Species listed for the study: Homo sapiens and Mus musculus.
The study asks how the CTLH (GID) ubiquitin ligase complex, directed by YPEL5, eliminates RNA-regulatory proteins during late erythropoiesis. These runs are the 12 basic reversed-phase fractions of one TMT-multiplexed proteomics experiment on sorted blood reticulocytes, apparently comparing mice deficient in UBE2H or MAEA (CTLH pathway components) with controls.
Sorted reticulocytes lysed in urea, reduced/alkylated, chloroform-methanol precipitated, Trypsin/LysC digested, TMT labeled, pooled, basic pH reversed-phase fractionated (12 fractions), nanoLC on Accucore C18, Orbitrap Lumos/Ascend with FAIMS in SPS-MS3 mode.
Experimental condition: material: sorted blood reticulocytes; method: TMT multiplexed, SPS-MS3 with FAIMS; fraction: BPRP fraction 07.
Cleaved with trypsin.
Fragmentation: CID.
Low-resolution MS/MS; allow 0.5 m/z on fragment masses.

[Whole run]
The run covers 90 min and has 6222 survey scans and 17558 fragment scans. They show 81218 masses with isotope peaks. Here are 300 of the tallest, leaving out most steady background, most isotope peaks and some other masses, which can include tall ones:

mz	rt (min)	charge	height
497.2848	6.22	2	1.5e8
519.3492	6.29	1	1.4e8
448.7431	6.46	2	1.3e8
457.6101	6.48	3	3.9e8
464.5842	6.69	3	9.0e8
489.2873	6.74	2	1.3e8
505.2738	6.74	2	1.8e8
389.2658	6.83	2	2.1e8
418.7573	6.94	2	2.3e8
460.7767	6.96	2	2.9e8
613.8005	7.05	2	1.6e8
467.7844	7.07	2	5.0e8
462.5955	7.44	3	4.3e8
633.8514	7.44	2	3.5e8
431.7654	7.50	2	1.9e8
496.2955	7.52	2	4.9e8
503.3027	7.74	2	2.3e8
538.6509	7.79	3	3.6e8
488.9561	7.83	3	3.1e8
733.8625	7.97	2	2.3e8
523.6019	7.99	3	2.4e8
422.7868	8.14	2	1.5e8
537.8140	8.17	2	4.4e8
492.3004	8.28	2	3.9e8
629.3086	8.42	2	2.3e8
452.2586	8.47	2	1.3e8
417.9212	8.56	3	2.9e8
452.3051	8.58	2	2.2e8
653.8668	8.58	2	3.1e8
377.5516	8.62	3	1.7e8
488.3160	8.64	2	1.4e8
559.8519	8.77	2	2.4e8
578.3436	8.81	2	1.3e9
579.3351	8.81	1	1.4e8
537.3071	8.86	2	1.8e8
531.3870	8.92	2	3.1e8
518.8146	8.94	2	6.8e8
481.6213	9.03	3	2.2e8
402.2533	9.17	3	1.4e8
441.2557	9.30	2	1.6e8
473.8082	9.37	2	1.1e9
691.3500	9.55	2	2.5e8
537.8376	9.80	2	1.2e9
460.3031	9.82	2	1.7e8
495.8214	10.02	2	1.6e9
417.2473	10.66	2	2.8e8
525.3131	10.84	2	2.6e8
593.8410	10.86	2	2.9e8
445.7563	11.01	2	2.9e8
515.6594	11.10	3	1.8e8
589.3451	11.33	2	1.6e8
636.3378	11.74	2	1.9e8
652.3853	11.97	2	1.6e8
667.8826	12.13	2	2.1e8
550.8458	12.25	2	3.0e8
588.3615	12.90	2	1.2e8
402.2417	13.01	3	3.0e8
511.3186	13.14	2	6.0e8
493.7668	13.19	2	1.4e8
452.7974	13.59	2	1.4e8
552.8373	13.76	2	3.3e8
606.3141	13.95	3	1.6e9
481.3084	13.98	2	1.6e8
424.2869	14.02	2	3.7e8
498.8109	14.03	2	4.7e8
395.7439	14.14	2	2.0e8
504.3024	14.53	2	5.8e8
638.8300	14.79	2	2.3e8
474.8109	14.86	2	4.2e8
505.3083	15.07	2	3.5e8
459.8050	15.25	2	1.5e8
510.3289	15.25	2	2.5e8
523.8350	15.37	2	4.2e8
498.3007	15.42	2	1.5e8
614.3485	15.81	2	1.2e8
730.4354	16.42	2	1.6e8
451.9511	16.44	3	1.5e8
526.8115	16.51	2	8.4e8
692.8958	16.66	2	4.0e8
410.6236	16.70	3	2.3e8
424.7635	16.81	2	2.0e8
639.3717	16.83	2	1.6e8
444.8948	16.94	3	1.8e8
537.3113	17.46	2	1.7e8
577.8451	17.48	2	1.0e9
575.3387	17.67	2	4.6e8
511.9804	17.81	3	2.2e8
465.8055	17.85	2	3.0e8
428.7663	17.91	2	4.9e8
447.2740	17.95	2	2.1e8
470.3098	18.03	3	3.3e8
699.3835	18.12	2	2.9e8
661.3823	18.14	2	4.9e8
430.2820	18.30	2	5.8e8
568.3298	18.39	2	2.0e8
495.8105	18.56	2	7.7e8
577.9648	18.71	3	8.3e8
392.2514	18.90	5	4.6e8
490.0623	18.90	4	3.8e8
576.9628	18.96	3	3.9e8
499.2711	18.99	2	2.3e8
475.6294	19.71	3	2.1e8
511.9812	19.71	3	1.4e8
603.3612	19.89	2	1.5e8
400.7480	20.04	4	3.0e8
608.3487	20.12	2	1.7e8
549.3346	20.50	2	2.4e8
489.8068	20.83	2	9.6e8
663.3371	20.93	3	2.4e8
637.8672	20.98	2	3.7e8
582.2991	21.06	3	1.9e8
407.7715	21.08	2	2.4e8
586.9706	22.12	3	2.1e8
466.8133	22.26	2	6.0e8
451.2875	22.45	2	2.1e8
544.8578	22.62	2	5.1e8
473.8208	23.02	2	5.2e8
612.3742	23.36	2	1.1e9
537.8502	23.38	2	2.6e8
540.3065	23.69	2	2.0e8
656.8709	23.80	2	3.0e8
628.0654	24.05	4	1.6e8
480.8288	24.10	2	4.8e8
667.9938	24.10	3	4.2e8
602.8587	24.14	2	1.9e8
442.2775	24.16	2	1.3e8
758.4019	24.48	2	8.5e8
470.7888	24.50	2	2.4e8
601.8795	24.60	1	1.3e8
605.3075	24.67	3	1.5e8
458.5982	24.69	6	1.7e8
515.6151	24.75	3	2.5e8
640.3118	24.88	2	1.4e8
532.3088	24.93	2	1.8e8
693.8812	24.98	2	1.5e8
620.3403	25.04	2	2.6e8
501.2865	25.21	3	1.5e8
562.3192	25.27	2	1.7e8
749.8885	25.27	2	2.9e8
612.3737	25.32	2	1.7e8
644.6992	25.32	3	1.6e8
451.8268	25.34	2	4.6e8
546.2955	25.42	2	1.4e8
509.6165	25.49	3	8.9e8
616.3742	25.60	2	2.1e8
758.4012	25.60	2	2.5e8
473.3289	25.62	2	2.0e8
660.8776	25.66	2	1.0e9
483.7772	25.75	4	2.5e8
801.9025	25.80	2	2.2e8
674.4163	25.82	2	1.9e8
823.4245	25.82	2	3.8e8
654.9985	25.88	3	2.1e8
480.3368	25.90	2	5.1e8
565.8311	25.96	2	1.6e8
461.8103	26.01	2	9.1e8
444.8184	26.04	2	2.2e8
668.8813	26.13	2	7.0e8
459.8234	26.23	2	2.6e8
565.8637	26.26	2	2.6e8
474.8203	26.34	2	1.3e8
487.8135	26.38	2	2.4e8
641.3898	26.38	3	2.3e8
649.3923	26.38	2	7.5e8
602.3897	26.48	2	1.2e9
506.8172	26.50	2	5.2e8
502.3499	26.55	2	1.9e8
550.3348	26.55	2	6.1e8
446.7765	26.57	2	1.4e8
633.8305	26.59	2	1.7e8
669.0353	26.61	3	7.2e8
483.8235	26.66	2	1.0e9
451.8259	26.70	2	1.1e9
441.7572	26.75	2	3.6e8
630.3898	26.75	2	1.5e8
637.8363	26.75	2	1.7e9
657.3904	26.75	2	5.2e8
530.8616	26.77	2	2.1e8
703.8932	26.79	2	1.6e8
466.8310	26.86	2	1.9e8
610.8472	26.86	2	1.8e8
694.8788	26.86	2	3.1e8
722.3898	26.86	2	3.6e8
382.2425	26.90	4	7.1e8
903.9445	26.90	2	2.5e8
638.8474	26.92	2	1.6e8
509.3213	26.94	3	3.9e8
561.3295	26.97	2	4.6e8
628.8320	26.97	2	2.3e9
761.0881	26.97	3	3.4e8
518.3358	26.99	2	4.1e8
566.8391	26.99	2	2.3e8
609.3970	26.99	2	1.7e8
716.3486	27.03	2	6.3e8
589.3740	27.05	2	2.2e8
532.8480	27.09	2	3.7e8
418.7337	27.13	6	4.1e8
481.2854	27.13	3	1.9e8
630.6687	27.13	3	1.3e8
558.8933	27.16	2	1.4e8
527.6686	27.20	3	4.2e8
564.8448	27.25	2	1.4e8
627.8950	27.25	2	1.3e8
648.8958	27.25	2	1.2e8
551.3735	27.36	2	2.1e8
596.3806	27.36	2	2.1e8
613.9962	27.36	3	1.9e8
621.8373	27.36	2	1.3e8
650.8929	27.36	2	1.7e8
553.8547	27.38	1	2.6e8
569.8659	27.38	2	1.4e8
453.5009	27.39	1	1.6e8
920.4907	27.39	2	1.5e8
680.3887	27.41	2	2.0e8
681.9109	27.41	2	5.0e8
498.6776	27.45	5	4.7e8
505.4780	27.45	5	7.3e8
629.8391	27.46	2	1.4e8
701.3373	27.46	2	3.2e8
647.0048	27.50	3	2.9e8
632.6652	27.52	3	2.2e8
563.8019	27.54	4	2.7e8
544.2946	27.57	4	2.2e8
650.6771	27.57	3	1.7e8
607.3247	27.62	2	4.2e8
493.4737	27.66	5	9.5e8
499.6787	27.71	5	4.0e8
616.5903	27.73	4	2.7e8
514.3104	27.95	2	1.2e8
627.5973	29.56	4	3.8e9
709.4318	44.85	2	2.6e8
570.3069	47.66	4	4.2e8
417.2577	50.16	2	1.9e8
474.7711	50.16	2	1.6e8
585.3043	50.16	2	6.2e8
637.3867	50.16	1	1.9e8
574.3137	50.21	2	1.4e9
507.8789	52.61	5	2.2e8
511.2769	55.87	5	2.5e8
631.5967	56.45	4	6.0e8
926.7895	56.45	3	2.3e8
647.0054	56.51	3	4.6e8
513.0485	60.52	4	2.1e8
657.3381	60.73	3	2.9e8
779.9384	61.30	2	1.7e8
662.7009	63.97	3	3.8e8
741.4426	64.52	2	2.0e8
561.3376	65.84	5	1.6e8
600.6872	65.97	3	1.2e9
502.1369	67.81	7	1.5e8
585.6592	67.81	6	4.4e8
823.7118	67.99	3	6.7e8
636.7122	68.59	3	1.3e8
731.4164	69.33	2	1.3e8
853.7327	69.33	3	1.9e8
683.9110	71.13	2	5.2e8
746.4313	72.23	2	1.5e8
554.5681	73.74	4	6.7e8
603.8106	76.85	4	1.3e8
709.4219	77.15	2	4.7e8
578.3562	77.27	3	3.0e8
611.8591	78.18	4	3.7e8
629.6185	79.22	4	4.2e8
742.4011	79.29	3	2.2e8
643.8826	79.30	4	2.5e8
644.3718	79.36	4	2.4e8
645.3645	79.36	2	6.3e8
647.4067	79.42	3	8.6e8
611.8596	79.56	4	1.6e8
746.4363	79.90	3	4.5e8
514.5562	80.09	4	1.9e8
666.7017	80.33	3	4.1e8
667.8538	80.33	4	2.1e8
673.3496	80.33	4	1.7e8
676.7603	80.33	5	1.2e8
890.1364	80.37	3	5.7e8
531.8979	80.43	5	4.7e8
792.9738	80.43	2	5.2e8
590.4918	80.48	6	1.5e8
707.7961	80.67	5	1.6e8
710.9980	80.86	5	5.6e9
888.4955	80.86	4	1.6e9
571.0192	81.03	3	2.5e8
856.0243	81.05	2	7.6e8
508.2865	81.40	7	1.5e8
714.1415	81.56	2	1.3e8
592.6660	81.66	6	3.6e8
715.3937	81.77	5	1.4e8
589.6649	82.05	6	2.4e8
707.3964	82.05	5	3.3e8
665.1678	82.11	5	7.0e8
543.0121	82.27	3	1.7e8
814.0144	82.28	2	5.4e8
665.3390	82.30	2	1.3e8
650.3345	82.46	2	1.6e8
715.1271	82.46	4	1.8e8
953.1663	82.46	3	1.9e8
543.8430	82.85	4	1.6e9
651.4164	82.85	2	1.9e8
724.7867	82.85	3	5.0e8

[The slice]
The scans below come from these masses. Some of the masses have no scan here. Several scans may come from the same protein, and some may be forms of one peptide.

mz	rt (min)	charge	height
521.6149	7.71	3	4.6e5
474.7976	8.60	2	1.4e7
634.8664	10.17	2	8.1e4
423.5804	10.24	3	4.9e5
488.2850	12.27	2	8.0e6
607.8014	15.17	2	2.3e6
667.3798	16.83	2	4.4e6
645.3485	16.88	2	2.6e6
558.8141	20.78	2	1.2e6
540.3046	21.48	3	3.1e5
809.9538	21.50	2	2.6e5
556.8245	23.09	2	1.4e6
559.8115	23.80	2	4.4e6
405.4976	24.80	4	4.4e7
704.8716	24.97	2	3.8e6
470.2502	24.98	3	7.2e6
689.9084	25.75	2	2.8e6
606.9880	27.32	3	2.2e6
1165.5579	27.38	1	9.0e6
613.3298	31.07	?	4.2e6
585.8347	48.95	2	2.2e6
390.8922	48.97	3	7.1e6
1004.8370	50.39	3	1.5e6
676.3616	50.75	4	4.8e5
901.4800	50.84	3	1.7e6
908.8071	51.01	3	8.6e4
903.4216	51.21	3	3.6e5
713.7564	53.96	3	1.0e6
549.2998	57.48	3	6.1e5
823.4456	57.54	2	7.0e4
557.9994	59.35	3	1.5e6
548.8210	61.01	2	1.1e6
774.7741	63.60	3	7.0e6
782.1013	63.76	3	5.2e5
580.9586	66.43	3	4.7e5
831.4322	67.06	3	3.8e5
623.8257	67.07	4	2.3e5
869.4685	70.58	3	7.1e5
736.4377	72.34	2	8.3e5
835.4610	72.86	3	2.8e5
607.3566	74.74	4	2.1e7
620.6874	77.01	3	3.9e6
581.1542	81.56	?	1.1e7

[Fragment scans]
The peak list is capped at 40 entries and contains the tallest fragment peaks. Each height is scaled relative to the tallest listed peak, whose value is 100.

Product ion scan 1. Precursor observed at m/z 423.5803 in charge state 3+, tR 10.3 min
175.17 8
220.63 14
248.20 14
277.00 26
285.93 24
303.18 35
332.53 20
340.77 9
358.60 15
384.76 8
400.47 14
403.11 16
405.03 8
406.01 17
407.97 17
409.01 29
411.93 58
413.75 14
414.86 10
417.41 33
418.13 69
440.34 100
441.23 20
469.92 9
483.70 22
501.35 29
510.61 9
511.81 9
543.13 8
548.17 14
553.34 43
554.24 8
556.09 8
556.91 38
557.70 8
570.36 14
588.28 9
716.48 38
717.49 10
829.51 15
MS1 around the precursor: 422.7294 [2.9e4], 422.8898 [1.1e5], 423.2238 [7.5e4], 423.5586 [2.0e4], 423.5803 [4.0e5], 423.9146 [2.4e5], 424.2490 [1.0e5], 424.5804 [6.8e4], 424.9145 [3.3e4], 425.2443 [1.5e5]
Ions assigned: 175.17 -> y1, 303.18 -> y2, 440.34 -> y3, 220.63 -> y3++, 553.34 -> y4, 384.76 -> y6++, 501.35 -> b3, 588.28 -> b4, 716.48 -> b5, 358.60 -> b5++, 829.51 -> b6, 483.70 -> b7++, 548.17 -> b8++, 570.36 -> b4-H2O, 285.93 -> b4-H2O++, 441.23 -> y3 M+1, 554.24 -> y4 M+1, 717.49 -> b5 M+1
Possible peptides:
1) [TMT6plex]-LGTSQLHQR 0.99

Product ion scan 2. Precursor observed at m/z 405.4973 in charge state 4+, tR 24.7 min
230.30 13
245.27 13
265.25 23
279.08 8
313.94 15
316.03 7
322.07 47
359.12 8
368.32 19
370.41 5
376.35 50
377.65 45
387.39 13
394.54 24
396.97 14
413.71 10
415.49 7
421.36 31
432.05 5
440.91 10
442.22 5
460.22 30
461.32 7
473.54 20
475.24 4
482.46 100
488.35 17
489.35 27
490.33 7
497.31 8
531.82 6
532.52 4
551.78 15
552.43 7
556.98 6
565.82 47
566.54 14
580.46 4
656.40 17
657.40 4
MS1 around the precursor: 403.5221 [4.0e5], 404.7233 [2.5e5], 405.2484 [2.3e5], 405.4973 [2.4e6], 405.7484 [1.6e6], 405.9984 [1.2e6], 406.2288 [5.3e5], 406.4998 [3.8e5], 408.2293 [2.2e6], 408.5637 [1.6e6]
Ions assigned: 376.35 -> y1, 489.35 -> y2, 245.27 -> y2++, 313.94 -> y3++, 370.41 -> y4++, 413.71 -> y5++, 482.46 -> y6++, 322.07 -> y6+++, 531.82 -> y7++, 580.46 -> y8++, 387.39 -> y8+++, 421.36 -> y9+++, 359.12 -> b1, 460.22 -> b2, 656.40 -> b4, 440.91 -> b6++, 497.31 -> b7++, 565.82 -> b8++, 377.65 -> b8+++, 442.22 -> b2-H2O, 488.35 -> b7-H2O++, 461.32 -> b2 M+1, 490.33 -> y2 M+1, 657.40 -> b4 M+1
Possible peptides:
1) [TMT6plex]-ETPVHSLHLK[TMT6plex] 0.99

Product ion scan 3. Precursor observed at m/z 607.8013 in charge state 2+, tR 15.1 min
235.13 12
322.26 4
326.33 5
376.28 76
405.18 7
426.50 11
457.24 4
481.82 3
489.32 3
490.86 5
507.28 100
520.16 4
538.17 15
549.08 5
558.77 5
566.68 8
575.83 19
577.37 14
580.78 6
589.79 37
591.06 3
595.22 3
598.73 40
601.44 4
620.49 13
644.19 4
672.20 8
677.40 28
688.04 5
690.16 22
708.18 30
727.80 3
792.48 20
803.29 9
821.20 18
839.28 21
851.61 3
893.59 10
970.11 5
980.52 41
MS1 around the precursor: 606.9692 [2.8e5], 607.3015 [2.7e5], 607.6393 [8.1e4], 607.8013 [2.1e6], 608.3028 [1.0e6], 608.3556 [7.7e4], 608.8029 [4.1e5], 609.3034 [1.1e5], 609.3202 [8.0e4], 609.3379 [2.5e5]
Ions assigned: 376.28 -> y1, 507.28 -> y2, 620.49 -> y3, 677.40 -> y4, 792.48 -> y5, 893.59 -> y6, 980.52 -> y7, 490.86 -> y7++, 235.13 -> b2, 538.17 -> b5, 595.22 -> b6, 708.18 -> b7, 839.28 -> b8, 489.32 -> y2-H2O, 481.82 -> y7-H2O++, 405.18 -> b4-H2O, 520.16 -> b5-H2O, 690.16 -> b7-H2O, 821.20 -> b8-H2O, 598.73 -> p-H2O++
Possible peptides:
1) SM[Oxidation]STDGLMK[TMT6plex] 0.99

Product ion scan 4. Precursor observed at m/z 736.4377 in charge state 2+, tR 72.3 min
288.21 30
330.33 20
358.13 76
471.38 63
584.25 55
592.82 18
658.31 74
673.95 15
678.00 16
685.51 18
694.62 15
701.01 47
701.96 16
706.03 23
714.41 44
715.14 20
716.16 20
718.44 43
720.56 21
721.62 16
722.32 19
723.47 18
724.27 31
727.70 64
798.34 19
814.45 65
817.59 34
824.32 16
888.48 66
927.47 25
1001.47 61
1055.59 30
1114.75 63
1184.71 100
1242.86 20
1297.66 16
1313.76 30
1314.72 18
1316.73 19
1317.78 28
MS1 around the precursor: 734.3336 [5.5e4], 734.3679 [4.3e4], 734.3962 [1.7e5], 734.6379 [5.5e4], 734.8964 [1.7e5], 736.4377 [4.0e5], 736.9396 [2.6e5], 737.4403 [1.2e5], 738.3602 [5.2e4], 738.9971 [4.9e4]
Ions assigned: 288.21 -> y2, 658.31 -> y5, 888.48 -> y7, 1001.47 -> y8, 1114.75 -> y9, 358.13 -> b1, 471.38 -> b2, 584.25 -> b3, 685.51 -> b4, 814.45 -> b5, 927.47 -> b6, 1055.59 -> b7, 1184.71 -> b8, 1297.66 -> b9, 330.33 -> a1, 727.70 -> p-H2O++
Possible peptides:
1) [TMT6plex]-QLITELQELR 0.99

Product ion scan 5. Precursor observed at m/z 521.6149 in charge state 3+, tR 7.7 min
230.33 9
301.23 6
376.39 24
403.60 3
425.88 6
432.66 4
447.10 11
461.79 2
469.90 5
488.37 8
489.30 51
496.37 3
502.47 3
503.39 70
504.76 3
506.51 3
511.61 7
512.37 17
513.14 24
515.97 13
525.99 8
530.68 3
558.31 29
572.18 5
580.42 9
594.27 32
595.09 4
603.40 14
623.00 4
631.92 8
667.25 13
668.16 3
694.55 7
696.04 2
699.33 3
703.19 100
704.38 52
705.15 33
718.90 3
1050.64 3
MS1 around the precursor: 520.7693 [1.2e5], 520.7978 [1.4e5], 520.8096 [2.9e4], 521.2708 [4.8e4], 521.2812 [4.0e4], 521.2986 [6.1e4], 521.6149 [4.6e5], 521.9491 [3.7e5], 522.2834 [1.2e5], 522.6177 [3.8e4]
Ions assigned: 376.39 -> y1, 513.14 -> y2, 631.92 -> y9++, 301.23 -> b1, 580.42 -> b3, 425.88 -> b6++, 1050.64 -> b8, 525.99 -> b8++, 594.27 -> b9++, 496.37 -> y2-NH3, 623.00 -> y9-H2O++, 515.97 -> p-H2O+++
Possible peptides:
1) [TMT6plex]-AQEAAQAEHK[TMT6plex] with a sodium ion in place of a proton (+21.982 Da) (unlocalised) 0.40

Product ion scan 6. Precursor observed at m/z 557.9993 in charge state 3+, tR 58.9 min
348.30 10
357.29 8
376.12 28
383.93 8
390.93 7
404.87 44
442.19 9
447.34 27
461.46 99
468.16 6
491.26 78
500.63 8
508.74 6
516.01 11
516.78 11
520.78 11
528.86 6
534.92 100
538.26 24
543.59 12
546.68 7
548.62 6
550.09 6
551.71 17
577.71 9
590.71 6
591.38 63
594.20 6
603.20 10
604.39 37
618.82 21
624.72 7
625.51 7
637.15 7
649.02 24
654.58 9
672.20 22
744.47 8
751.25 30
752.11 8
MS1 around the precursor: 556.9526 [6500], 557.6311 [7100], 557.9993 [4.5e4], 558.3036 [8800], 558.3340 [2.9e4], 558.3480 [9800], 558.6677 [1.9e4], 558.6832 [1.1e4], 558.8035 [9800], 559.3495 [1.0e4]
Ions assigned: 376.12 -> y1, 491.26 -> y2, 604.39 -> y3, 751.25 -> y4, 348.30 -> b4++, 404.87 -> b5++, 461.46 -> b6++, 534.92 -> b7++, 591.38 -> b8++, 538.26 -> a3, 649.02 -> b9++ or y9-H2O++, 752.11 -> y4 M+1
Possible peptides:
1) [TMT6plex]-QHAEILFLDK[TMT6plex] 0.98

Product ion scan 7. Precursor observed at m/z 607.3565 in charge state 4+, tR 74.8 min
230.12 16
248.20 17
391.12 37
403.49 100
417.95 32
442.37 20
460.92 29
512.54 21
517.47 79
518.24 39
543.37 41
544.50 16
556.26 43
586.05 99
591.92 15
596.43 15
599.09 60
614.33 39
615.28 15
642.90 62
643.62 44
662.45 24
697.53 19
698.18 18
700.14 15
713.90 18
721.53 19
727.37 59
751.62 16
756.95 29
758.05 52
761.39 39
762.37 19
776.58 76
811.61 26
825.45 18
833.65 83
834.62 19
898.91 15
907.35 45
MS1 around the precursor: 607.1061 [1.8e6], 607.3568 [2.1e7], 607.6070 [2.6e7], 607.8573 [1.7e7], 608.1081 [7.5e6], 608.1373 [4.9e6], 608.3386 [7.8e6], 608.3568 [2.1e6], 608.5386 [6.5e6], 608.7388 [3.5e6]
Ions assigned: no ion series assigned
Possible peptides: no peptide assigned

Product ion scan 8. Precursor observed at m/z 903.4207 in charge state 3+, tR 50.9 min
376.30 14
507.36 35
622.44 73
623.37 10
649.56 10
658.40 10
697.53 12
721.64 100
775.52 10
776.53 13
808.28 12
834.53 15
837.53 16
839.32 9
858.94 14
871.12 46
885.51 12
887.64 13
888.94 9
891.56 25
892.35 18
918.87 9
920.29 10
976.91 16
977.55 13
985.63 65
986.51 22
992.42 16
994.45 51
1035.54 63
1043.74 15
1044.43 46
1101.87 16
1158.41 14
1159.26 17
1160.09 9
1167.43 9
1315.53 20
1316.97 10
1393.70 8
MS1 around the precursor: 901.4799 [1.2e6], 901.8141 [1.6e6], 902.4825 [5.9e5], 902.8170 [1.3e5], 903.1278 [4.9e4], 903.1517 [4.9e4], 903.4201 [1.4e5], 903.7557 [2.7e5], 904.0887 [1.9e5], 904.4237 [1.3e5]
Ions assigned: 376.30 -> y1, 507.36 -> y2, 622.44 -> y3, 721.64 -> y4, 834.53 -> y5, 992.42 -> y7, 1393.70 -> y11, 697.53 -> y11++, 775.52 -> y13++, 918.87 -> y15++, 1315.53 -> b11, 658.40 -> b11++, 808.28 -> b14++, 858.94 -> b15++, 887.64 -> b16++, 994.45 -> b18++, 1044.43 -> b19++, 1101.87 -> b20++, 1167.43 -> b21++, 649.56 -> b11-H2O++, 985.63 -> b18-H2O++, 623.37 -> y3 M+1
Possible peptides:
1) HTQESC[Carbamidomethyl]ETWGVNGETGTLVDMK[TMT6plex] 0.99

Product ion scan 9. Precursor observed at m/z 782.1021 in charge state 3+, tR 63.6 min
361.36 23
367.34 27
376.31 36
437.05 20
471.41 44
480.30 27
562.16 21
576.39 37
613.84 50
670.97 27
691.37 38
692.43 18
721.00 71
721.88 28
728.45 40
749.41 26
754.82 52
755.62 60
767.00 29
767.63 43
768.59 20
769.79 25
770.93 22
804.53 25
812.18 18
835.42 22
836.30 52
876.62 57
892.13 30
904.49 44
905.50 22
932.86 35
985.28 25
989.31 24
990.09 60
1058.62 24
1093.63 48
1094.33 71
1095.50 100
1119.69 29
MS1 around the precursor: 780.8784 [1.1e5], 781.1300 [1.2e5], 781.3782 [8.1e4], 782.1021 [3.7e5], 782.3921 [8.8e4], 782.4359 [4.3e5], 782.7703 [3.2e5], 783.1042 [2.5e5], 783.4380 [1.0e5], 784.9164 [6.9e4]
Ions assigned: 376.31 -> y1, 562.16 -> y3, 904.49 -> y6, 754.82 -> y12++, 876.62 -> y15++, 932.86 -> y16++, 367.34 -> b1, 480.30 -> b2, 361.36 -> b5++, 836.30 -> b6, 721.00 -> b12++, 835.42 -> b14++, 892.13 -> b15++, 985.28 -> b17++
Possible peptides:
1) [TMT6plex]-HLIGADSLIGPDTQIGEK[TMT6plex] plus a sodium ion in place of a proton (+21.982 Da), site not determined 0.90

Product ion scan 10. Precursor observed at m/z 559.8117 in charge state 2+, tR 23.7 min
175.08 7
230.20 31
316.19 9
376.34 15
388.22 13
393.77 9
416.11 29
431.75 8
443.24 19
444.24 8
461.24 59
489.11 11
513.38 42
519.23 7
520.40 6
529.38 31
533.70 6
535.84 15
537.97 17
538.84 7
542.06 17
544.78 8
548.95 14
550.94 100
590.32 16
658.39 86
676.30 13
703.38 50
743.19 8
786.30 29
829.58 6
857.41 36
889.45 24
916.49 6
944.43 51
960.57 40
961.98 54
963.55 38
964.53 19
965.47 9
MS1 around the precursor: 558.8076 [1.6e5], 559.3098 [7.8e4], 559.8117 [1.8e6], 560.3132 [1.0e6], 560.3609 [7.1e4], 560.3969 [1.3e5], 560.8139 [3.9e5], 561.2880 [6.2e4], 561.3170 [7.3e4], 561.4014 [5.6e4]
Ions assigned: 175.08 -> y1, 461.24 -> y4, 590.32 -> y5, 703.38 -> y6, 416.11 -> b1, 529.38 -> b2, 658.39 -> b3, 786.30 -> b4, 857.41 -> b5, 944.43 -> b6, 316.19 -> y3-NH3, 443.24 -> y4-H2O, 388.22 -> a1, 829.58 -> a5, 916.49 -> a6, 550.94 -> p-H2O++
Possible peptides:
1) [TMT6plex]-WLEQASR 0.99

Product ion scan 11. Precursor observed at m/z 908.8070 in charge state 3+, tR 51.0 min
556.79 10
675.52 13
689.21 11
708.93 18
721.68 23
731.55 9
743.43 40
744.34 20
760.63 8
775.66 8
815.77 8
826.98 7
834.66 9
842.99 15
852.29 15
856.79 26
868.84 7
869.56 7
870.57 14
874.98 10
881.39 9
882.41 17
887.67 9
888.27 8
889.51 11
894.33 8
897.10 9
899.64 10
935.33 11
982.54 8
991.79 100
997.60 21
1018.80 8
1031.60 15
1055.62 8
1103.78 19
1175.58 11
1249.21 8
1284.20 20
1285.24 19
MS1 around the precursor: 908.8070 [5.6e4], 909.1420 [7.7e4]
Ions assigned: 731.55 -> y4, 556.79 -> y7++, 991.79 -> y15++, 743.43 -> b4, 882.41 -> b13++, 997.60 -> b15++, 982.54 -> y15-H2O++, 744.34 -> b4 M+1
Possible peptides:
1) [TMT6plex]-IREDLPNLESSEETEQINK[TMT6plex] with a sodium ion in place of a proton (+21.982 Da) (unlocalised) 0.25

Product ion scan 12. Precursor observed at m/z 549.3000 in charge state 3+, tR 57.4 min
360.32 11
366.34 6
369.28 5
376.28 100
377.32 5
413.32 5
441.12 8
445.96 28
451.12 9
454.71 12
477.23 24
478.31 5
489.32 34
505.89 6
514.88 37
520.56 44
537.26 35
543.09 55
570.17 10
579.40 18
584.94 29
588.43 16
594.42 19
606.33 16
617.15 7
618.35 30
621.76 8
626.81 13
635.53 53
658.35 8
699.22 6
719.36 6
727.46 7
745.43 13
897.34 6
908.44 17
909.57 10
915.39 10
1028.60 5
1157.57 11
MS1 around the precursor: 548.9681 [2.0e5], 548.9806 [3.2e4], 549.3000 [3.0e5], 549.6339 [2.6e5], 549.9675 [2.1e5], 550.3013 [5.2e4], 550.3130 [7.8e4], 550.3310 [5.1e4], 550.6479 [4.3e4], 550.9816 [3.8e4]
Ions assigned: 376.28 -> y1, 489.32 -> y2, 618.35 -> y3, 366.34 -> y4++, 594.42 -> y10++, 617.15 -> b6, 745.43 -> b8, 915.39 -> b10, 1028.60 -> b11, 514.88 -> b11++, 1157.57 -> b12, 579.40 -> b12++, 441.12 -> b4-H2O, 897.34 -> b10-H2O, 505.89 -> b11-H2O++, 570.17 -> b12-H2O++, 626.81 -> b13-H2O++, 377.32 -> y1 M+1
Possible peptides:
1) EDDVGTGAGLLEIK[TMT6plex] 0.99

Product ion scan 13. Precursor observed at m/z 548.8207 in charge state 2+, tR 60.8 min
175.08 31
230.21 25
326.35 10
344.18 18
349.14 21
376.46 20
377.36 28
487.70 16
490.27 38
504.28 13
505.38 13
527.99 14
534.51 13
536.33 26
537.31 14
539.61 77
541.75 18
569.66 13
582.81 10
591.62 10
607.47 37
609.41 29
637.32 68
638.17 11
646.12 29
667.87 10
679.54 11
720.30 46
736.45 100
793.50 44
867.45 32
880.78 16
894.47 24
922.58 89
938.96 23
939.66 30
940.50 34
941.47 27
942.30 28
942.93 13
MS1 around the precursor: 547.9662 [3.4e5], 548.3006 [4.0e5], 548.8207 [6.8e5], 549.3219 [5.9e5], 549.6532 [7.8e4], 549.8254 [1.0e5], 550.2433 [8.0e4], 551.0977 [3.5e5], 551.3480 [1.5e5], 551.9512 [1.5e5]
Ions assigned: 175.08 -> y1, 607.47 -> y5, 720.30 -> y6, 377.36 -> b1, 490.27 -> b2, 637.32 -> b3, 736.45 -> b4, 793.50 -> b5, 922.58 -> b6, 344.18 -> y3-NH3, 349.14 -> a1, 609.41 -> a3, 539.61 -> p-H2O++, 638.17 -> b3 M+1
Possible peptides:
1) [TMT6plex]-FLFVGER 0.99

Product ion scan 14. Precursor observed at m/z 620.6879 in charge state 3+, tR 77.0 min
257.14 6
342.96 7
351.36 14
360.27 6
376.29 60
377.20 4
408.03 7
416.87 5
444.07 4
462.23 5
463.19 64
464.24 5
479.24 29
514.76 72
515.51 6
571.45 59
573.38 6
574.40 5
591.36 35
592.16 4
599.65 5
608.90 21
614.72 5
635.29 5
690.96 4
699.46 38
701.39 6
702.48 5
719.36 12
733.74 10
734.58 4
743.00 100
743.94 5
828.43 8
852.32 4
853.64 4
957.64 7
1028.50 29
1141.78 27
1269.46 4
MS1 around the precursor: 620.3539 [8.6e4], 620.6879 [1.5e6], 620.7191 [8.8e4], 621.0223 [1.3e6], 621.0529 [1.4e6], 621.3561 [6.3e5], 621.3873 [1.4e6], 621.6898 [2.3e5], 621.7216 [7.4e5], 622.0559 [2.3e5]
Ions assigned: 376.29 -> y1, 463.19 -> y2, 591.36 -> y3, 719.36 -> y4, 360.27 -> y4++, 416.87 -> y5++, 828.43 -> b5, 479.24 -> b6++, 1028.50 -> b7, 514.76 -> b7++, 1141.78 -> b8, 571.45 -> b8++, 635.29 -> b9++, 743.00 -> b11++, 573.38 -> y3-H2O, 701.39 -> y4-H2O, 351.36 -> y4-H2O++, 733.74 -> b11-H2O++, 699.46 -> b10++ or b4, 614.72 -> p-H2O+++, 377.20 -> y1 M+1, 464.24 -> y2 M+1, 592.16 -> y3 M+1
Possible peptides:
1) [TMT6plex]-LQDLEEALQQSK[TMT6plex] 0.99

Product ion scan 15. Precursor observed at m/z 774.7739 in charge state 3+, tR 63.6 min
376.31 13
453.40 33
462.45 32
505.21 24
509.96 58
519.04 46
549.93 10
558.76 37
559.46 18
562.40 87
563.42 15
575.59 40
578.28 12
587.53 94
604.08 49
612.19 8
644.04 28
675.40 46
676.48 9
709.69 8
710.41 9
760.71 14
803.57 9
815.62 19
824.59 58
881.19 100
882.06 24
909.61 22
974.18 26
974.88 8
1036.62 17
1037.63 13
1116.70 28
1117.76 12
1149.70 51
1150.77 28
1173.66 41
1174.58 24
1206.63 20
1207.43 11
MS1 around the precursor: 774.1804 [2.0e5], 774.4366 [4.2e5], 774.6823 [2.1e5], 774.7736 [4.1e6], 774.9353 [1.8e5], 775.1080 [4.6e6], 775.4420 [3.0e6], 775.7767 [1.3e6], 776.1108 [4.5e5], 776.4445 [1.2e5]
Compared with scan 9, this peptide measures about 21.98 Da lighter. Recurring here: scan 9's y1 and y3. Moved by the same mass, divided by the ion's charge: that scan's b14++ to 824.59, b15++ to 881.19, b17++ to 974.18.
Ions assigned: 376.31 -> y1, 505.21 -> y2, 562.40 -> y3, 675.40 -> y4, 803.57 -> y5, 1116.70 -> y8, 558.76 -> y8++, 1173.66 -> y9, 587.53 -> y9++, 644.04 -> y10++, 462.45 -> b7++, 1036.62 -> b8, 519.04 -> b8++, 1149.70 -> b9, 575.59 -> b9++, 1206.63 -> b10, 604.08 -> b10++, 760.71 -> b13++, 824.59 -> b14++, 881.19 -> b15++, 909.61 -> b16++, 974.18 -> b17++, 578.28 -> y9-H2O++, 815.62 -> b14-H2O++, 563.42 -> y3 M+1, 676.48 -> y4 M+1, 1037.63 -> b8 M+1, 1117.76 -> y8 M+1, 1150.77 -> b9 M+1, 1174.58 -> y9 M+1
Possible peptides:
1) [TMT6plex]-HLIGADSLIGPDTQIGEK[TMT6plex] 0.99

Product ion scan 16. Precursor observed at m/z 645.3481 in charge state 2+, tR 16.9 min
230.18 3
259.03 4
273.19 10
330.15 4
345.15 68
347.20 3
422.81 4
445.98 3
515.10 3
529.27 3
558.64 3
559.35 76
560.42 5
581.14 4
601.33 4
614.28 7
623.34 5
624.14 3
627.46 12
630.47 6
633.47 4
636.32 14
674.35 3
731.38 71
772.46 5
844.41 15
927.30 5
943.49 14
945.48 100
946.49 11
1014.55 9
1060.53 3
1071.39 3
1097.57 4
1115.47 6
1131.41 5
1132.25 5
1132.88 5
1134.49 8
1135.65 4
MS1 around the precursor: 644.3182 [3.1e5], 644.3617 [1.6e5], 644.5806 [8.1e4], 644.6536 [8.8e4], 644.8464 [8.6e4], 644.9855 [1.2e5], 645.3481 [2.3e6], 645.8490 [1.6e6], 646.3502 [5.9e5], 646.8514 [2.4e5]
Ions assigned: 347.20 -> y3, 559.35 -> y5, 674.35 -> y6, 945.48 -> y9, 345.15 -> b1, 529.27 -> b3, 731.38 -> b5, 844.41 -> b6, 943.49 -> b7, 1014.55 -> b8, 1115.47 -> b9, 330.15 -> y3-NH3, 1097.57 -> b9-H2O, 636.32 -> p-H2O++, 560.42 -> y5 M+1, 946.49 -> y9 M+1
Possible peptides:
1) [TMT6plex]-DPSSDLVATR 0.99

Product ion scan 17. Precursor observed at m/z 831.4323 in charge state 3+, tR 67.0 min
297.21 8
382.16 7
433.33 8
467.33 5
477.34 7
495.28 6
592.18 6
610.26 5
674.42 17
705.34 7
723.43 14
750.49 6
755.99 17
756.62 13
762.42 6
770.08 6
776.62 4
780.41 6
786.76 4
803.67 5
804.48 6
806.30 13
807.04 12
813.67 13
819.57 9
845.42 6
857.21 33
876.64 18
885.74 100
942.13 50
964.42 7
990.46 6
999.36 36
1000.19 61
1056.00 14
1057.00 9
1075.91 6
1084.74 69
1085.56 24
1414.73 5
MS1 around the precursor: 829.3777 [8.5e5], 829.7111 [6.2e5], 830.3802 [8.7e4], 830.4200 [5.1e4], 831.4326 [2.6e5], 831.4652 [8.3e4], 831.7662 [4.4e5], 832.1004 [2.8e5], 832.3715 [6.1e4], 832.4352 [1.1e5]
Ions assigned: 433.33 -> y2, 845.42 -> y5, 674.42 -> y10++, 755.99 -> y11++, 806.30 -> y12++, 857.21 -> y13++, 885.74 -> y14++, 942.13 -> y15++, 999.36 -> y16++, 1056.00 -> y17++, 1084.74 -> y18++, 382.16 -> b5, 495.28 -> b6, 610.26 -> b7, 723.43 -> b8, 780.41 -> b9, 876.64 -> y14-H2O++, 990.46 -> y16-H2O++, 477.34 -> b6-H2O, 592.18 -> b7-H2O, 705.34 -> b8-H2O, 762.42 -> b9-H2O, 297.21 -> a4, 467.33 -> a6
Possible peptides:
1) GPAVGIDLGTTYSC[Carbamidomethyl]VGVFQHGK[TMT6plex] 0.99

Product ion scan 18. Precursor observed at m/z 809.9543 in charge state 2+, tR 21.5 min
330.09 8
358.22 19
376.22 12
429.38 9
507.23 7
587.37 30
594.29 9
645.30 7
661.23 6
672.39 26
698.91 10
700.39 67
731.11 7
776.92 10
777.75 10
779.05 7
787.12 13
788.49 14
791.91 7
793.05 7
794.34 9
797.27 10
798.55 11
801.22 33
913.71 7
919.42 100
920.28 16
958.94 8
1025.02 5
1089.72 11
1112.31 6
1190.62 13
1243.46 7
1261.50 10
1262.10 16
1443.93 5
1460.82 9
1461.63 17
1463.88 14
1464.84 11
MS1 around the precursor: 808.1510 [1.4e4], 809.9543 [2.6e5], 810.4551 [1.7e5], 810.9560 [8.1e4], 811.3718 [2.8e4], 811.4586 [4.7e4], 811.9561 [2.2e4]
Ions assigned: 376.22 -> y1, 507.23 -> y2, 594.29 -> y3, 919.42 -> y6, 1089.72 -> y8, 1190.62 -> y9, 1261.50 -> y10, 358.22 -> b1, 429.38 -> b2, 587.37 -> b4, 700.39 -> b5, 797.27 -> b6, 330.09 -> a1, 672.39 -> a5, 801.22 -> p-H2O++, 920.28 -> y6 M+1
Possible peptides:
1) [TMT6plex]-QATGLPNNSMK[TMT6plex] 0.99

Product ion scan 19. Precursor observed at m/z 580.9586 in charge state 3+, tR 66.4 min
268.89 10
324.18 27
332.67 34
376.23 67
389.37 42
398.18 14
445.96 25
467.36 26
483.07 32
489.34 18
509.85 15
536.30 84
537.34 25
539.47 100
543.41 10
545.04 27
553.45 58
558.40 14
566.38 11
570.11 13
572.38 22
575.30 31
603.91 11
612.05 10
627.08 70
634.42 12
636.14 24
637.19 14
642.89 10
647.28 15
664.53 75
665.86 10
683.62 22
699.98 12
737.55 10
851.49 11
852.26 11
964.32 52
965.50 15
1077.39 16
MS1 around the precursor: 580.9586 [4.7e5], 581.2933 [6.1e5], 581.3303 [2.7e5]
Ions assigned: 376.23 -> y1, 536.30 -> y2, 268.89 -> y2++, 664.53 -> y3, 332.67 -> y3++, 389.37 -> y4++, 445.96 -> y5++, 509.85 -> y6++, 553.45 -> y7++, 627.08 -> y8++, 636.14 -> b5, 851.49 -> b7, 964.32 -> b8, 483.07 -> b8++, 1077.39 -> b9, 539.47 -> b9++, 683.62 -> b11++, 647.28 -> y3-NH3, 575.30 -> p-H2O+++, 537.34 -> y2 M+1, 965.50 -> b8 M+1
Possible peptides:
1) NDC[Carbamidomethyl]VFSQLLQC[Carbamidomethyl]K[TMT6plex] 0.99

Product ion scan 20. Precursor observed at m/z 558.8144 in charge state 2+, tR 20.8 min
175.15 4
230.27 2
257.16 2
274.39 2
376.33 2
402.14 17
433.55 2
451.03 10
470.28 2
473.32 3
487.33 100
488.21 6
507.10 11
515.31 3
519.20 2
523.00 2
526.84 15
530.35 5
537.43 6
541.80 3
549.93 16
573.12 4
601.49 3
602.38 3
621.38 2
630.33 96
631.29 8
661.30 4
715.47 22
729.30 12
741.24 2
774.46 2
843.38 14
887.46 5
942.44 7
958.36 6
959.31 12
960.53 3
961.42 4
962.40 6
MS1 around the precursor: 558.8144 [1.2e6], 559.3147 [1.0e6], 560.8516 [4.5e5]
Ions assigned: 175.15 -> y1, 274.39 -> y2, 487.33 -> y4, 715.47 -> y6, 402.14 -> b2, 515.31 -> b3, 630.33 -> b4, 729.30 -> b5, 843.38 -> b6, 942.44 -> b7, 257.16 -> y2-NH3, 470.28 -> y4-NH3, 549.93 -> p-H2O++, 488.21 -> y4 M+1, 631.29 -> b4 M+1
Possible peptides:
1) [TMT6plex]-GDLDVNVR 0.99

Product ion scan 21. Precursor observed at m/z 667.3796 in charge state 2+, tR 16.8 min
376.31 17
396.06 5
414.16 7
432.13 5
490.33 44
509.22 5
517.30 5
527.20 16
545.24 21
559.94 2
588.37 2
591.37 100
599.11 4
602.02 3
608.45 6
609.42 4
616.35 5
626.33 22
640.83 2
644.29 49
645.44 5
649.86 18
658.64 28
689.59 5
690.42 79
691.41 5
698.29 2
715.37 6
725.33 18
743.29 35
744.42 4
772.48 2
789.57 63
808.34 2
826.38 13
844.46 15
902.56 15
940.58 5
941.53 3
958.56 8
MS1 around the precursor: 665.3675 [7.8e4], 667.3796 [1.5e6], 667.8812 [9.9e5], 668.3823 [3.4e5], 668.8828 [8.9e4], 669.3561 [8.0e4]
Ions assigned: 376.31 -> y1, 490.33 -> y2, 591.37 -> y3, 690.42 -> y4, 789.57 -> y5, 902.56 -> y6, 559.94 -> y8++, 588.37 -> y9++, 432.13 -> b5, 545.24 -> b6, 644.29 -> b7, 743.29 -> b8, 844.46 -> b9, 958.56 -> b10, 772.48 -> y5-NH3, 414.16 -> b5-H2O, 527.20 -> b6-H2O, 626.33 -> b7-H2O, 725.33 -> b8-H2O, 826.38 -> b9-H2O, 940.58 -> b10-H2O, 517.30 -> a6, 616.35 -> a7, 715.37 -> a8, 658.64 -> p-H2O++, 645.44 -> b7 M+1, 691.41 -> y4 M+1, 744.42 -> b8 M+1
Possible peptides:
1) TGGSEIVVTNK[TMT6plex] 0.99

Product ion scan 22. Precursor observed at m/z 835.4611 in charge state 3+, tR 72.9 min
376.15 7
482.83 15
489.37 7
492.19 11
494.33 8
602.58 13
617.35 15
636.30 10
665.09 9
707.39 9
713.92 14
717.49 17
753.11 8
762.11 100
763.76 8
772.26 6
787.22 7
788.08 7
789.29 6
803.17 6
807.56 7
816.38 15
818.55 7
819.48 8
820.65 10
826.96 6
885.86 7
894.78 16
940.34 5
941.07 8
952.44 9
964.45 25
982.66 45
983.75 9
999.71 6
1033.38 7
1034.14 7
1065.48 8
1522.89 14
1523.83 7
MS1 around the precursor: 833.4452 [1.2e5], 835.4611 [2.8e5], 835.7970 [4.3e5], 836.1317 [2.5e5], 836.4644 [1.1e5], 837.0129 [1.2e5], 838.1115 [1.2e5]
Ions assigned: 376.15 -> y1, 489.37 -> y2, 602.58 -> y3, 717.49 -> y4, 816.38 -> y5, 665.09 -> y9++, 1522.89 -> y11, 762.11 -> y11++, 982.66 -> b6, 492.19 -> b6++, 894.78 -> b13++, 952.44 -> b14++, 1065.48 -> b16++, 964.45 -> b6-H2O, 999.71 -> b15-H2O++, 753.11 -> y11-H2O++ or y15-H2O+++, 983.75 -> b6 M+1, 1523.83 -> y11 M+1
Possible peptides:
1) ETAHWK[TMT6plex]PPPWNDVDILK[TMT6plex] 0.99

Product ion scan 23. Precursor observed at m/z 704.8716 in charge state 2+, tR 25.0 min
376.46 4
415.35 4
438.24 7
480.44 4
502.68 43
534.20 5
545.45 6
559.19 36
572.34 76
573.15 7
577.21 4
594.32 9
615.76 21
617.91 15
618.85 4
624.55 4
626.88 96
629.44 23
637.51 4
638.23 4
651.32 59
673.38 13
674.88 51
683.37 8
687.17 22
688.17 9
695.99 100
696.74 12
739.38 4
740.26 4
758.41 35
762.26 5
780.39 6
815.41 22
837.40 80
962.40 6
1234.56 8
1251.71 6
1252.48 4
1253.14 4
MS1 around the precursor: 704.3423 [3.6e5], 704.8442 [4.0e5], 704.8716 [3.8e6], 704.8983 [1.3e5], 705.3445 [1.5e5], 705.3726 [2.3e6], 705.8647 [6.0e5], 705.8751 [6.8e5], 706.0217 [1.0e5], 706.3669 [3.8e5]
Ions assigned: 572.34 -> y5, 758.41 -> y7, 415.35 -> b2, 651.32 -> b4, 837.40 -> b6, 1234.56 -> b10, 695.99 -> p-H2O++, 573.15 -> y5 M+1
Possible peptides:
1) [TMT6plex]-QGVDADINGLR, carrying a sodium ion in place of a proton (+21.982 Da) at an undetermined site 0.90

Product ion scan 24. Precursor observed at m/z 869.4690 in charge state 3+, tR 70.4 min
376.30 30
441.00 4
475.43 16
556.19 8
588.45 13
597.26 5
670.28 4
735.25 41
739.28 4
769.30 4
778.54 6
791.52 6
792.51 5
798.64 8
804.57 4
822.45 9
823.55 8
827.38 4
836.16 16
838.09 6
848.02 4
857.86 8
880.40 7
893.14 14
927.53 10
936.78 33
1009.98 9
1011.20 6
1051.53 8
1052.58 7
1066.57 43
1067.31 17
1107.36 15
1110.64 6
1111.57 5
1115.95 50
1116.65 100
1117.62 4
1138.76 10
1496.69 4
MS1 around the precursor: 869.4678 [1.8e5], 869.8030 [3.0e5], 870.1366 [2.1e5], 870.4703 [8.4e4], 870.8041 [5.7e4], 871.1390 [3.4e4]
Ions assigned: 376.30 -> y1, 475.43 -> y2, 588.45 -> y3, 822.45 -> y5, 1051.53 -> y7, 1138.76 -> y8, 1496.69 -> y11, 798.64 -> y12++, 880.40 -> b6, 441.00 -> b6++, 1110.64 -> b8, 556.19 -> b8++, 670.28 -> b10++, 778.54 -> b12++, 836.16 -> b13++, 893.14 -> b14++, 1009.98 -> b16++, 1066.57 -> b17++, 1115.95 -> b18++, 804.57 -> y5-H2O, 597.26 -> b9-H2O++, 927.53 -> b15-H2O++, 1107.36 -> b18-H2O++, 735.25 -> b11++ or y4, 936.78 -> y6 or b15++, 1052.58 -> y7 M+1, 1111.57 -> b8 M+1
Possible peptides:
1) [TMT6plex]-LHDSVVMVTQESDNSFLVK[TMT6plex] 0.99

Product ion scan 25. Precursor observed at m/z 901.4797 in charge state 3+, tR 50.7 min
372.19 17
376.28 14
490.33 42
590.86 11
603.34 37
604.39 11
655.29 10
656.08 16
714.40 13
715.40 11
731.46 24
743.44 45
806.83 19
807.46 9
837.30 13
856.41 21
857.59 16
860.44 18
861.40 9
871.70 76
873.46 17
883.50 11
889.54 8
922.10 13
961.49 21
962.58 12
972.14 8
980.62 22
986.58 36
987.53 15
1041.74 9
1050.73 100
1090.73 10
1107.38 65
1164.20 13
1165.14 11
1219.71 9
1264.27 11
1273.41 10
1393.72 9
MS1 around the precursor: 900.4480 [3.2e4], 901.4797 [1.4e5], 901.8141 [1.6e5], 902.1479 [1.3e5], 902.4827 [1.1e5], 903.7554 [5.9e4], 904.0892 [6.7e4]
Ions assigned: 376.28 -> y1, 490.33 -> y2, 603.34 -> y3, 731.46 -> y4, 860.44 -> y5, 961.49 -> y6, 1219.71 -> y8, 1393.72 -> y10, 980.62 -> y15++, 743.44 -> b4, 372.19 -> b4++, 856.41 -> b5, 590.86 -> b8++, 655.29 -> b9++, 806.83 -> b12++, 871.70 -> b13++, 922.10 -> b14++, 986.58 -> b15++, 1050.73 -> b16++, 1107.38 -> b17++, 1164.20 -> b18++, 714.40 -> y4-NH3, 604.39 -> y3 M+1, 861.40 -> y5 M+1, 962.58 -> y6 M+1
Possible peptides:
1) [TMT6plex]-IREDLPNLESSEETEQINK[TMT6plex] 0.99

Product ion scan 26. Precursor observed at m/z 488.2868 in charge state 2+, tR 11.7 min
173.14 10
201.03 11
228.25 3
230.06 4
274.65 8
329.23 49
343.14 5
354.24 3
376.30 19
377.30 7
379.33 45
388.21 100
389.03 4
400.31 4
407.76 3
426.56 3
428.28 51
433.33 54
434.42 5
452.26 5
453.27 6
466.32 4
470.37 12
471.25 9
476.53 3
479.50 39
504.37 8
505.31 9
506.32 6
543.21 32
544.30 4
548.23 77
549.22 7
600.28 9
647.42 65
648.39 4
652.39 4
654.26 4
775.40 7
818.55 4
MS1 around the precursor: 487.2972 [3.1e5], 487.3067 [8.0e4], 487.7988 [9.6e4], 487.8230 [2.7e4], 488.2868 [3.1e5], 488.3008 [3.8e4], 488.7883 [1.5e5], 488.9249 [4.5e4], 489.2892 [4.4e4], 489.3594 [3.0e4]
Ions assigned: 376.30 -> y1, 433.33 -> y2, 548.23 -> y3, 647.42 -> y4, 775.40 -> y5, 388.21 -> y5++, 201.03 -> b2, 329.23 -> b3, 428.28 -> b4, 543.21 -> b5, 600.28 -> b6, 173.14 -> a2, 400.31 -> a4, 479.50 -> p-H2O++, 377.30 -> y1 M+1, 434.42 -> y2 M+1, 544.30 -> b5 M+1, 549.22 -> y3 M+1, 648.39 -> y4 M+1
Possible peptides:
1) SIQVDGK[TMT6plex] 0.98

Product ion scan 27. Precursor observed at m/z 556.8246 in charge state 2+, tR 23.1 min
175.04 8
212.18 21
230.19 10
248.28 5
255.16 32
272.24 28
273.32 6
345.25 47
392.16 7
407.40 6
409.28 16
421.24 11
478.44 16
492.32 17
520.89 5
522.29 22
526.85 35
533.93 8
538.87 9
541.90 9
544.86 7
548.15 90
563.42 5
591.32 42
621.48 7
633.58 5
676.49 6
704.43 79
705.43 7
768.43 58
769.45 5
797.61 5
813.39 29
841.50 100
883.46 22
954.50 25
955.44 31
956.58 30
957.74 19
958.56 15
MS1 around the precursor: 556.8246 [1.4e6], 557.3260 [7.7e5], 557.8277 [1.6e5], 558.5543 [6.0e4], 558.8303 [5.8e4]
Ions assigned: 175.04 -> y1, 272.24 -> y2, 409.28 -> y3, 522.29 -> y4, 621.48 -> y5, 768.43 -> y6, 345.25 -> b1, 492.32 -> b2, 591.32 -> b3, 704.43 -> b4, 841.50 -> b5, 421.24 -> b5++, 255.16 -> y2-NH3, 392.16 -> y3-NH3, 563.42 -> a3, 676.49 -> a4, 548.15 -> p-H2O++, 705.43 -> b4 M+1, 769.45 -> y6 M+1
Possible peptides:
1) [TMT6plex]-DFVLHPR 0.99

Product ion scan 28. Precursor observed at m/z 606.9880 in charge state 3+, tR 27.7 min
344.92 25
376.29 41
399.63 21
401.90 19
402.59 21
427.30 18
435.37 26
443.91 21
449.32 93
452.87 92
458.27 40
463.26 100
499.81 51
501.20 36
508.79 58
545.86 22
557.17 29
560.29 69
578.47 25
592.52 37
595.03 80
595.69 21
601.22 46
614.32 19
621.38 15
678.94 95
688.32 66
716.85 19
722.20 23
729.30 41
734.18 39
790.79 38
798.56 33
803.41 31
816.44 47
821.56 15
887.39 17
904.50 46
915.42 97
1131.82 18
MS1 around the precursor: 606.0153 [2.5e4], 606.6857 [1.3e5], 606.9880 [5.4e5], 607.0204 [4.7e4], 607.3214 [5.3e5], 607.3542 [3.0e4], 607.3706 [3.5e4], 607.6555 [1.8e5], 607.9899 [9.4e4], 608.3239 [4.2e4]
Ions assigned: 376.29 -> y1, 463.26 -> y2, 578.47 -> y3, 821.56 -> y5, 904.50 -> y6, 452.87 -> y6++, 545.86 -> y8++, 501.20 -> b3, 614.32 -> b4, 729.30 -> b5, 816.44 -> b6, 915.42 -> b7, 458.27 -> b7++, 499.81 -> b8++, 557.17 -> b9++, 621.38 -> b10++, 678.94 -> b11++, 722.20 -> b12++, 443.91 -> y6-H2O++, 399.63 -> b6-H2O++, 449.32 -> b7-H2O++, 601.22 -> p-H2O+++
Possible peptides:
1) [TMT6plex]-DGVLDSVT[Dehydrated]DQDSK[TMT6plex] 0.55
2) [TMT6plex]-DGVLDSVTD[Dehydrated]QDSK[TMT6plex] 0.25
3) [TMT6plex]-DGVLDSVTDQD[Dehydrated]SK[TMT6plex] 0.10

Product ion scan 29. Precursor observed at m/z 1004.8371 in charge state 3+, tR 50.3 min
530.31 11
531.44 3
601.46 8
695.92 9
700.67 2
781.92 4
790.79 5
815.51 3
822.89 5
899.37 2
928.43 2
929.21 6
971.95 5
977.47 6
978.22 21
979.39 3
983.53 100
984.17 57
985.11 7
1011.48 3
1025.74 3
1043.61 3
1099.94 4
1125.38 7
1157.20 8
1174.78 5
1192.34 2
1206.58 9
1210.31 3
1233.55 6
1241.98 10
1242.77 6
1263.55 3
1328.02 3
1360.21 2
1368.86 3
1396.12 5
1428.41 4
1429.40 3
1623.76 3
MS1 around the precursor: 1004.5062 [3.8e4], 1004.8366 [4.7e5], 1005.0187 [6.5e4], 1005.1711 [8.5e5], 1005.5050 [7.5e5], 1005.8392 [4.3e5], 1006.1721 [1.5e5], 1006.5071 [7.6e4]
Ions assigned: 530.31 -> y3, 601.46 -> y4, 1368.86 -> y11, 781.92 -> y13++, 1025.74 -> y18++, 822.89 -> b13++, 1043.61 -> b17++, 1099.94 -> b18++, 1157.20 -> b19++, 1206.58 -> b20++, 1241.98 -> b21++, 531.44 -> y3 M+1
Possible peptides:
1) [TMT6plex]-EEM[Oxidation]SQLTGQNSGDVNVEINVAPGK[TMT6plex] plus a sodium ion in place of a proton (+21.982 Da), site not determined 0.40

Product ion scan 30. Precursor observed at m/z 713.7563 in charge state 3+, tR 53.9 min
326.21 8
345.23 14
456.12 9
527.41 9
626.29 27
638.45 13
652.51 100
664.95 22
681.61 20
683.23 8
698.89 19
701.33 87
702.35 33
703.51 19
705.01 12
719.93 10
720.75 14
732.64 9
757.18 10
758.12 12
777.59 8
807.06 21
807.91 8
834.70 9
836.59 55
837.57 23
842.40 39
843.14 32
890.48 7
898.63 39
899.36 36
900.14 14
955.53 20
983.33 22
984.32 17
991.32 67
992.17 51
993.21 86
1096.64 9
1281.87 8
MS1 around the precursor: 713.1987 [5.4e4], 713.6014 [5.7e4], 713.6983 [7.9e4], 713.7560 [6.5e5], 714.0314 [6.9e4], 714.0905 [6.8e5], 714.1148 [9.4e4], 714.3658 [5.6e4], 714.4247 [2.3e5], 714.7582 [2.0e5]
Ions assigned: 527.41 -> y5, 836.59 -> y8, 719.93 -> y12++, 777.59 -> y13++, 345.23 -> b1, 701.33 -> b4, 652.51 -> b8++, 807.06 -> b11++, 842.40 -> b12++, 899.36 -> b13++, 983.33 -> b15++, 326.21 -> y3-NH3, 683.23 -> b4-H2O, 456.12 -> y4 or b2-NH3, 626.29 -> y6 or y10++, 702.35 -> b4 M+1, 837.57 -> y8 M+1
Possible peptides:
1) [TMT6plex]-DQLDSTGK[TMT6plex]PLVALPAR 0.99

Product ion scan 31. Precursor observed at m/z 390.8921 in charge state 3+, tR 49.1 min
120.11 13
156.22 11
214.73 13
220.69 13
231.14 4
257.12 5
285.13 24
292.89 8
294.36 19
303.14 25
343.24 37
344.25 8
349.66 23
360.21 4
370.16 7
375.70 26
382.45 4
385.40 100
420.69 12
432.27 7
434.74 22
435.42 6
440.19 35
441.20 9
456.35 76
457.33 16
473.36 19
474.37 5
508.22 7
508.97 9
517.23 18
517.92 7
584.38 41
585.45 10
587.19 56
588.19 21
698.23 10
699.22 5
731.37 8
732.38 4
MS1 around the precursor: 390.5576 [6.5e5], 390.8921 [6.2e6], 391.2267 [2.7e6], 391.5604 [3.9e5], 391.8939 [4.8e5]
Ions assigned: 303.14 -> y2, 360.21 -> y3, 584.38 -> y5, 292.89 -> y5++, 343.24 -> b1, 456.35 -> b2, 294.36 -> b3++, 434.74 -> b6++, 285.13 -> y2-H2O, 457.33 -> b2 M+1, 585.45 -> y5 M+1
Possible peptides:
1) [TMT6plex]-LLMSHGQR 0.90

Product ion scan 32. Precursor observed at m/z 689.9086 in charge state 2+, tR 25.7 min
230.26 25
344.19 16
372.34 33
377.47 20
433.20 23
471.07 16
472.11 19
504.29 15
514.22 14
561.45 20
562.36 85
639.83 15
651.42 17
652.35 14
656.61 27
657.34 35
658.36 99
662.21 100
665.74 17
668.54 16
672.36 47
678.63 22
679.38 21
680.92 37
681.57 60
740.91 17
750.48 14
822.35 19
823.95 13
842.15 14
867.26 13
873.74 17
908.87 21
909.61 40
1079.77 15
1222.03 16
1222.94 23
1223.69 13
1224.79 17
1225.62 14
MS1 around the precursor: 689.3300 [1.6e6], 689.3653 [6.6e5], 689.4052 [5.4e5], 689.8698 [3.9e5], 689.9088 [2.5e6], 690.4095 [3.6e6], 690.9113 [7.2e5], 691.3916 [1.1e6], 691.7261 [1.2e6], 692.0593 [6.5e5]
Ions assigned: no ion series assigned
Possible peptides: no peptide assigned

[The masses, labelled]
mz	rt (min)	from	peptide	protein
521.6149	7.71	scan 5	[TMT6plex]-AQEAAQAEHK[TMT6plex] + a sodium ion in place of a proton (+21.982 Da) (site open) (only a guess)	Kntc1, if the peptide is right
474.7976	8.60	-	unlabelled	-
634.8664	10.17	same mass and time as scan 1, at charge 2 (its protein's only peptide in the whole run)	[TMT6plex]-LGTSQLHQR	Ccdc93 (rests on one peptide)
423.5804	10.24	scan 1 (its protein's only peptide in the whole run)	[TMT6plex]-LGTSQLHQR	Ccdc93 (rests on one peptide)
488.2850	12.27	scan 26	SIQVDGK[TMT6plex]	Rab11b (or a close relative)
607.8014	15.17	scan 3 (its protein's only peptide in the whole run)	SM[Oxidation]STDGLMK[TMT6plex]	Cs (rests on one peptide)
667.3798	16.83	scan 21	TGGSEIVVTNK[TMT6plex]	Nedd4
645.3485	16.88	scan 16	[TMT6plex]-DPSSDLVATR	Ttf2
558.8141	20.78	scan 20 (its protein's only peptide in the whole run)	[TMT6plex]-GDLDVNVR	Bltp2 (rests on one peptide)
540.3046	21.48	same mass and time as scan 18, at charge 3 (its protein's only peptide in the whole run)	[TMT6plex]-QATGLPNNSMK[TMT6plex]	Arhgap12 (rests on one peptide)
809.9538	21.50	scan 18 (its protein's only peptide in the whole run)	[TMT6plex]-QATGLPNNSMK[TMT6plex]	Arhgap12 (rests on one peptide)
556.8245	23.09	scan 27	[TMT6plex]-DFVLHPR	Nedd4
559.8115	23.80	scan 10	[TMT6plex]-WLEQASR	Kntc1
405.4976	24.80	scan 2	[TMT6plex]-ETPVHSLHLK[TMT6plex]	Adissp
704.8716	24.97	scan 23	[TMT6plex]-QGVDADINGLR and a sodium ion in place of a proton (+21.982 Da), position not fixed by the fragments	KRT9 of Homo sapiens (or a close relative), a contaminant
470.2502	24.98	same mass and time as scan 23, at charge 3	[TMT6plex]-QGVDADINGLR plus a sodium ion in place of a proton (+21.982 Da), site not determined	KRT9 of Homo sapiens (or a close relative), a contaminant
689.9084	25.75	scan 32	unlabelled	-
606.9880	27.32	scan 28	[TMT6plex]-DGVLDSVT[Dehydrated]DQDSK[TMT6plex] (site uncertain)	-
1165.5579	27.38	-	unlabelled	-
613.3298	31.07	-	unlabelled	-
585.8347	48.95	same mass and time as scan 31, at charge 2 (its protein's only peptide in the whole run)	[TMT6plex]-LLMSHGQR	Pwp2 (rests on one peptide)
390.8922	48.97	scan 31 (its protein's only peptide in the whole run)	[TMT6plex]-LLMSHGQR	Pwp2 (rests on one peptide)
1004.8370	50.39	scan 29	[TMT6plex]-EEM[Oxidation]SQLTGQNSGDVNVEINVAPGK[TMT6plex] with a sodium ion in place of a proton (+21.982 Da); the site is not settled (only a guess)	KRT9 of Homo sapiens (or a close relative), a contaminant, if the peptide is right
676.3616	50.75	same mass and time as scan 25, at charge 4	[TMT6plex]-IREDLPNLESSEETEQINK[TMT6plex]	Vps35
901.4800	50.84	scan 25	[TMT6plex]-IREDLPNLESSEETEQINK[TMT6plex]	Vps35
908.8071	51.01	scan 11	[TMT6plex]-IREDLPNLESSEETEQINK[TMT6plex] + a sodium ion in place of a proton (+21.982 Da) (site open) (only a guess)	Vps35, if the peptide is right
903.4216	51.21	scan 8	HTQESC[Carbamidomethyl]ETWGVNGETGTLVDMK[TMT6plex]	Cct3
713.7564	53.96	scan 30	[TMT6plex]-DQLDSTGK[TMT6plex]PLVALPAR	Ttf2
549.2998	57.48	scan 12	EDDVGTGAGLLEIK[TMT6plex]	Cct3
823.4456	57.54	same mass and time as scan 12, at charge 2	EDDVGTGAGLLEIK[TMT6plex]	Cct3
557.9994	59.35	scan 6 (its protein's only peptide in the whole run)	[TMT6plex]-QHAEILFLDK[TMT6plex]	Apobec3 (rests on one peptide)
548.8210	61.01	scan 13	[TMT6plex]-FLFVGER	Kntc1
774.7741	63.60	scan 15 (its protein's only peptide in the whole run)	[TMT6plex]-HLIGADSLIGPDTQIGEK[TMT6plex]	Eif2b3 (rests on one peptide)
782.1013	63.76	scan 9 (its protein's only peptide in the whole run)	[TMT6plex]-HLIGADSLIGPDTQIGEK[TMT6plex], carrying a sodium ion in place of a proton (+21.982 Da) at an undetermined site	Eif2b3 (rests on one peptide)
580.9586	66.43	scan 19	NDC[Carbamidomethyl]VFSQLLQC[Carbamidomethyl]K[TMT6plex]	Ankfy1
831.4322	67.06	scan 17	GPAVGIDLGTTYSC[Carbamidomethyl]VGVFQHGK[TMT6plex]	Hspa8
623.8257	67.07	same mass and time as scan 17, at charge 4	GPAVGIDLGTTYSC[Carbamidomethyl]VGVFQHGK[TMT6plex]	Hspa8
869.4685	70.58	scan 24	[TMT6plex]-LHDSVVMVTQESDNSFLVK[TMT6plex]	Adissp
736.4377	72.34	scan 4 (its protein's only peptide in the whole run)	[TMT6plex]-QLITELQELR	Spc24 (rests on one peptide)
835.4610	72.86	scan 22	ETAHWK[TMT6plex]PPPWNDVDILK[TMT6plex]	Ndufs2
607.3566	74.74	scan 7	unlabelled	-
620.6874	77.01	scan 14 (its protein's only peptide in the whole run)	[TMT6plex]-LQDLEEALQQSK[TMT6plex]	KRT77 of Homo sapiens (or a close relative), a contaminant (rests on one peptide)
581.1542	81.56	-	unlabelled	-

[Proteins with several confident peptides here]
- Scans 2 and 24: 2 peptides of Adipose-secreted signaling protein (Adissp, Q9D1K7). These scans cover residues 36-54 and 82-91 of its 174 residues.
- Scans 8 and 12: 2 peptides of T-complex protein 1 subunit gamma (Cct3, P80318). These scans cover residues 340-353 and 470-491 of its 545 residues.
- Scans 10 and 13: 2 peptides of Kinetochore-associated protein 1 (Kntc1, Q8C3Y4). These scans cover residues 98-104 and 627-633 of its 2207 residues. Scan 5 may belong here too.
- Scans 16 and 30: 2 peptides of Transcription termination factor 2 (Ttf2, Q5NC05). These scans cover residues 180-189 and 799-814 of its 1138 residues.
- Scans 21 and 27: 2 peptides of E3 ubiquitin-protein ligase NEDD4 (Nedd4, P46935). These scans cover residues 187-193 and 704-714 of its 887 residues.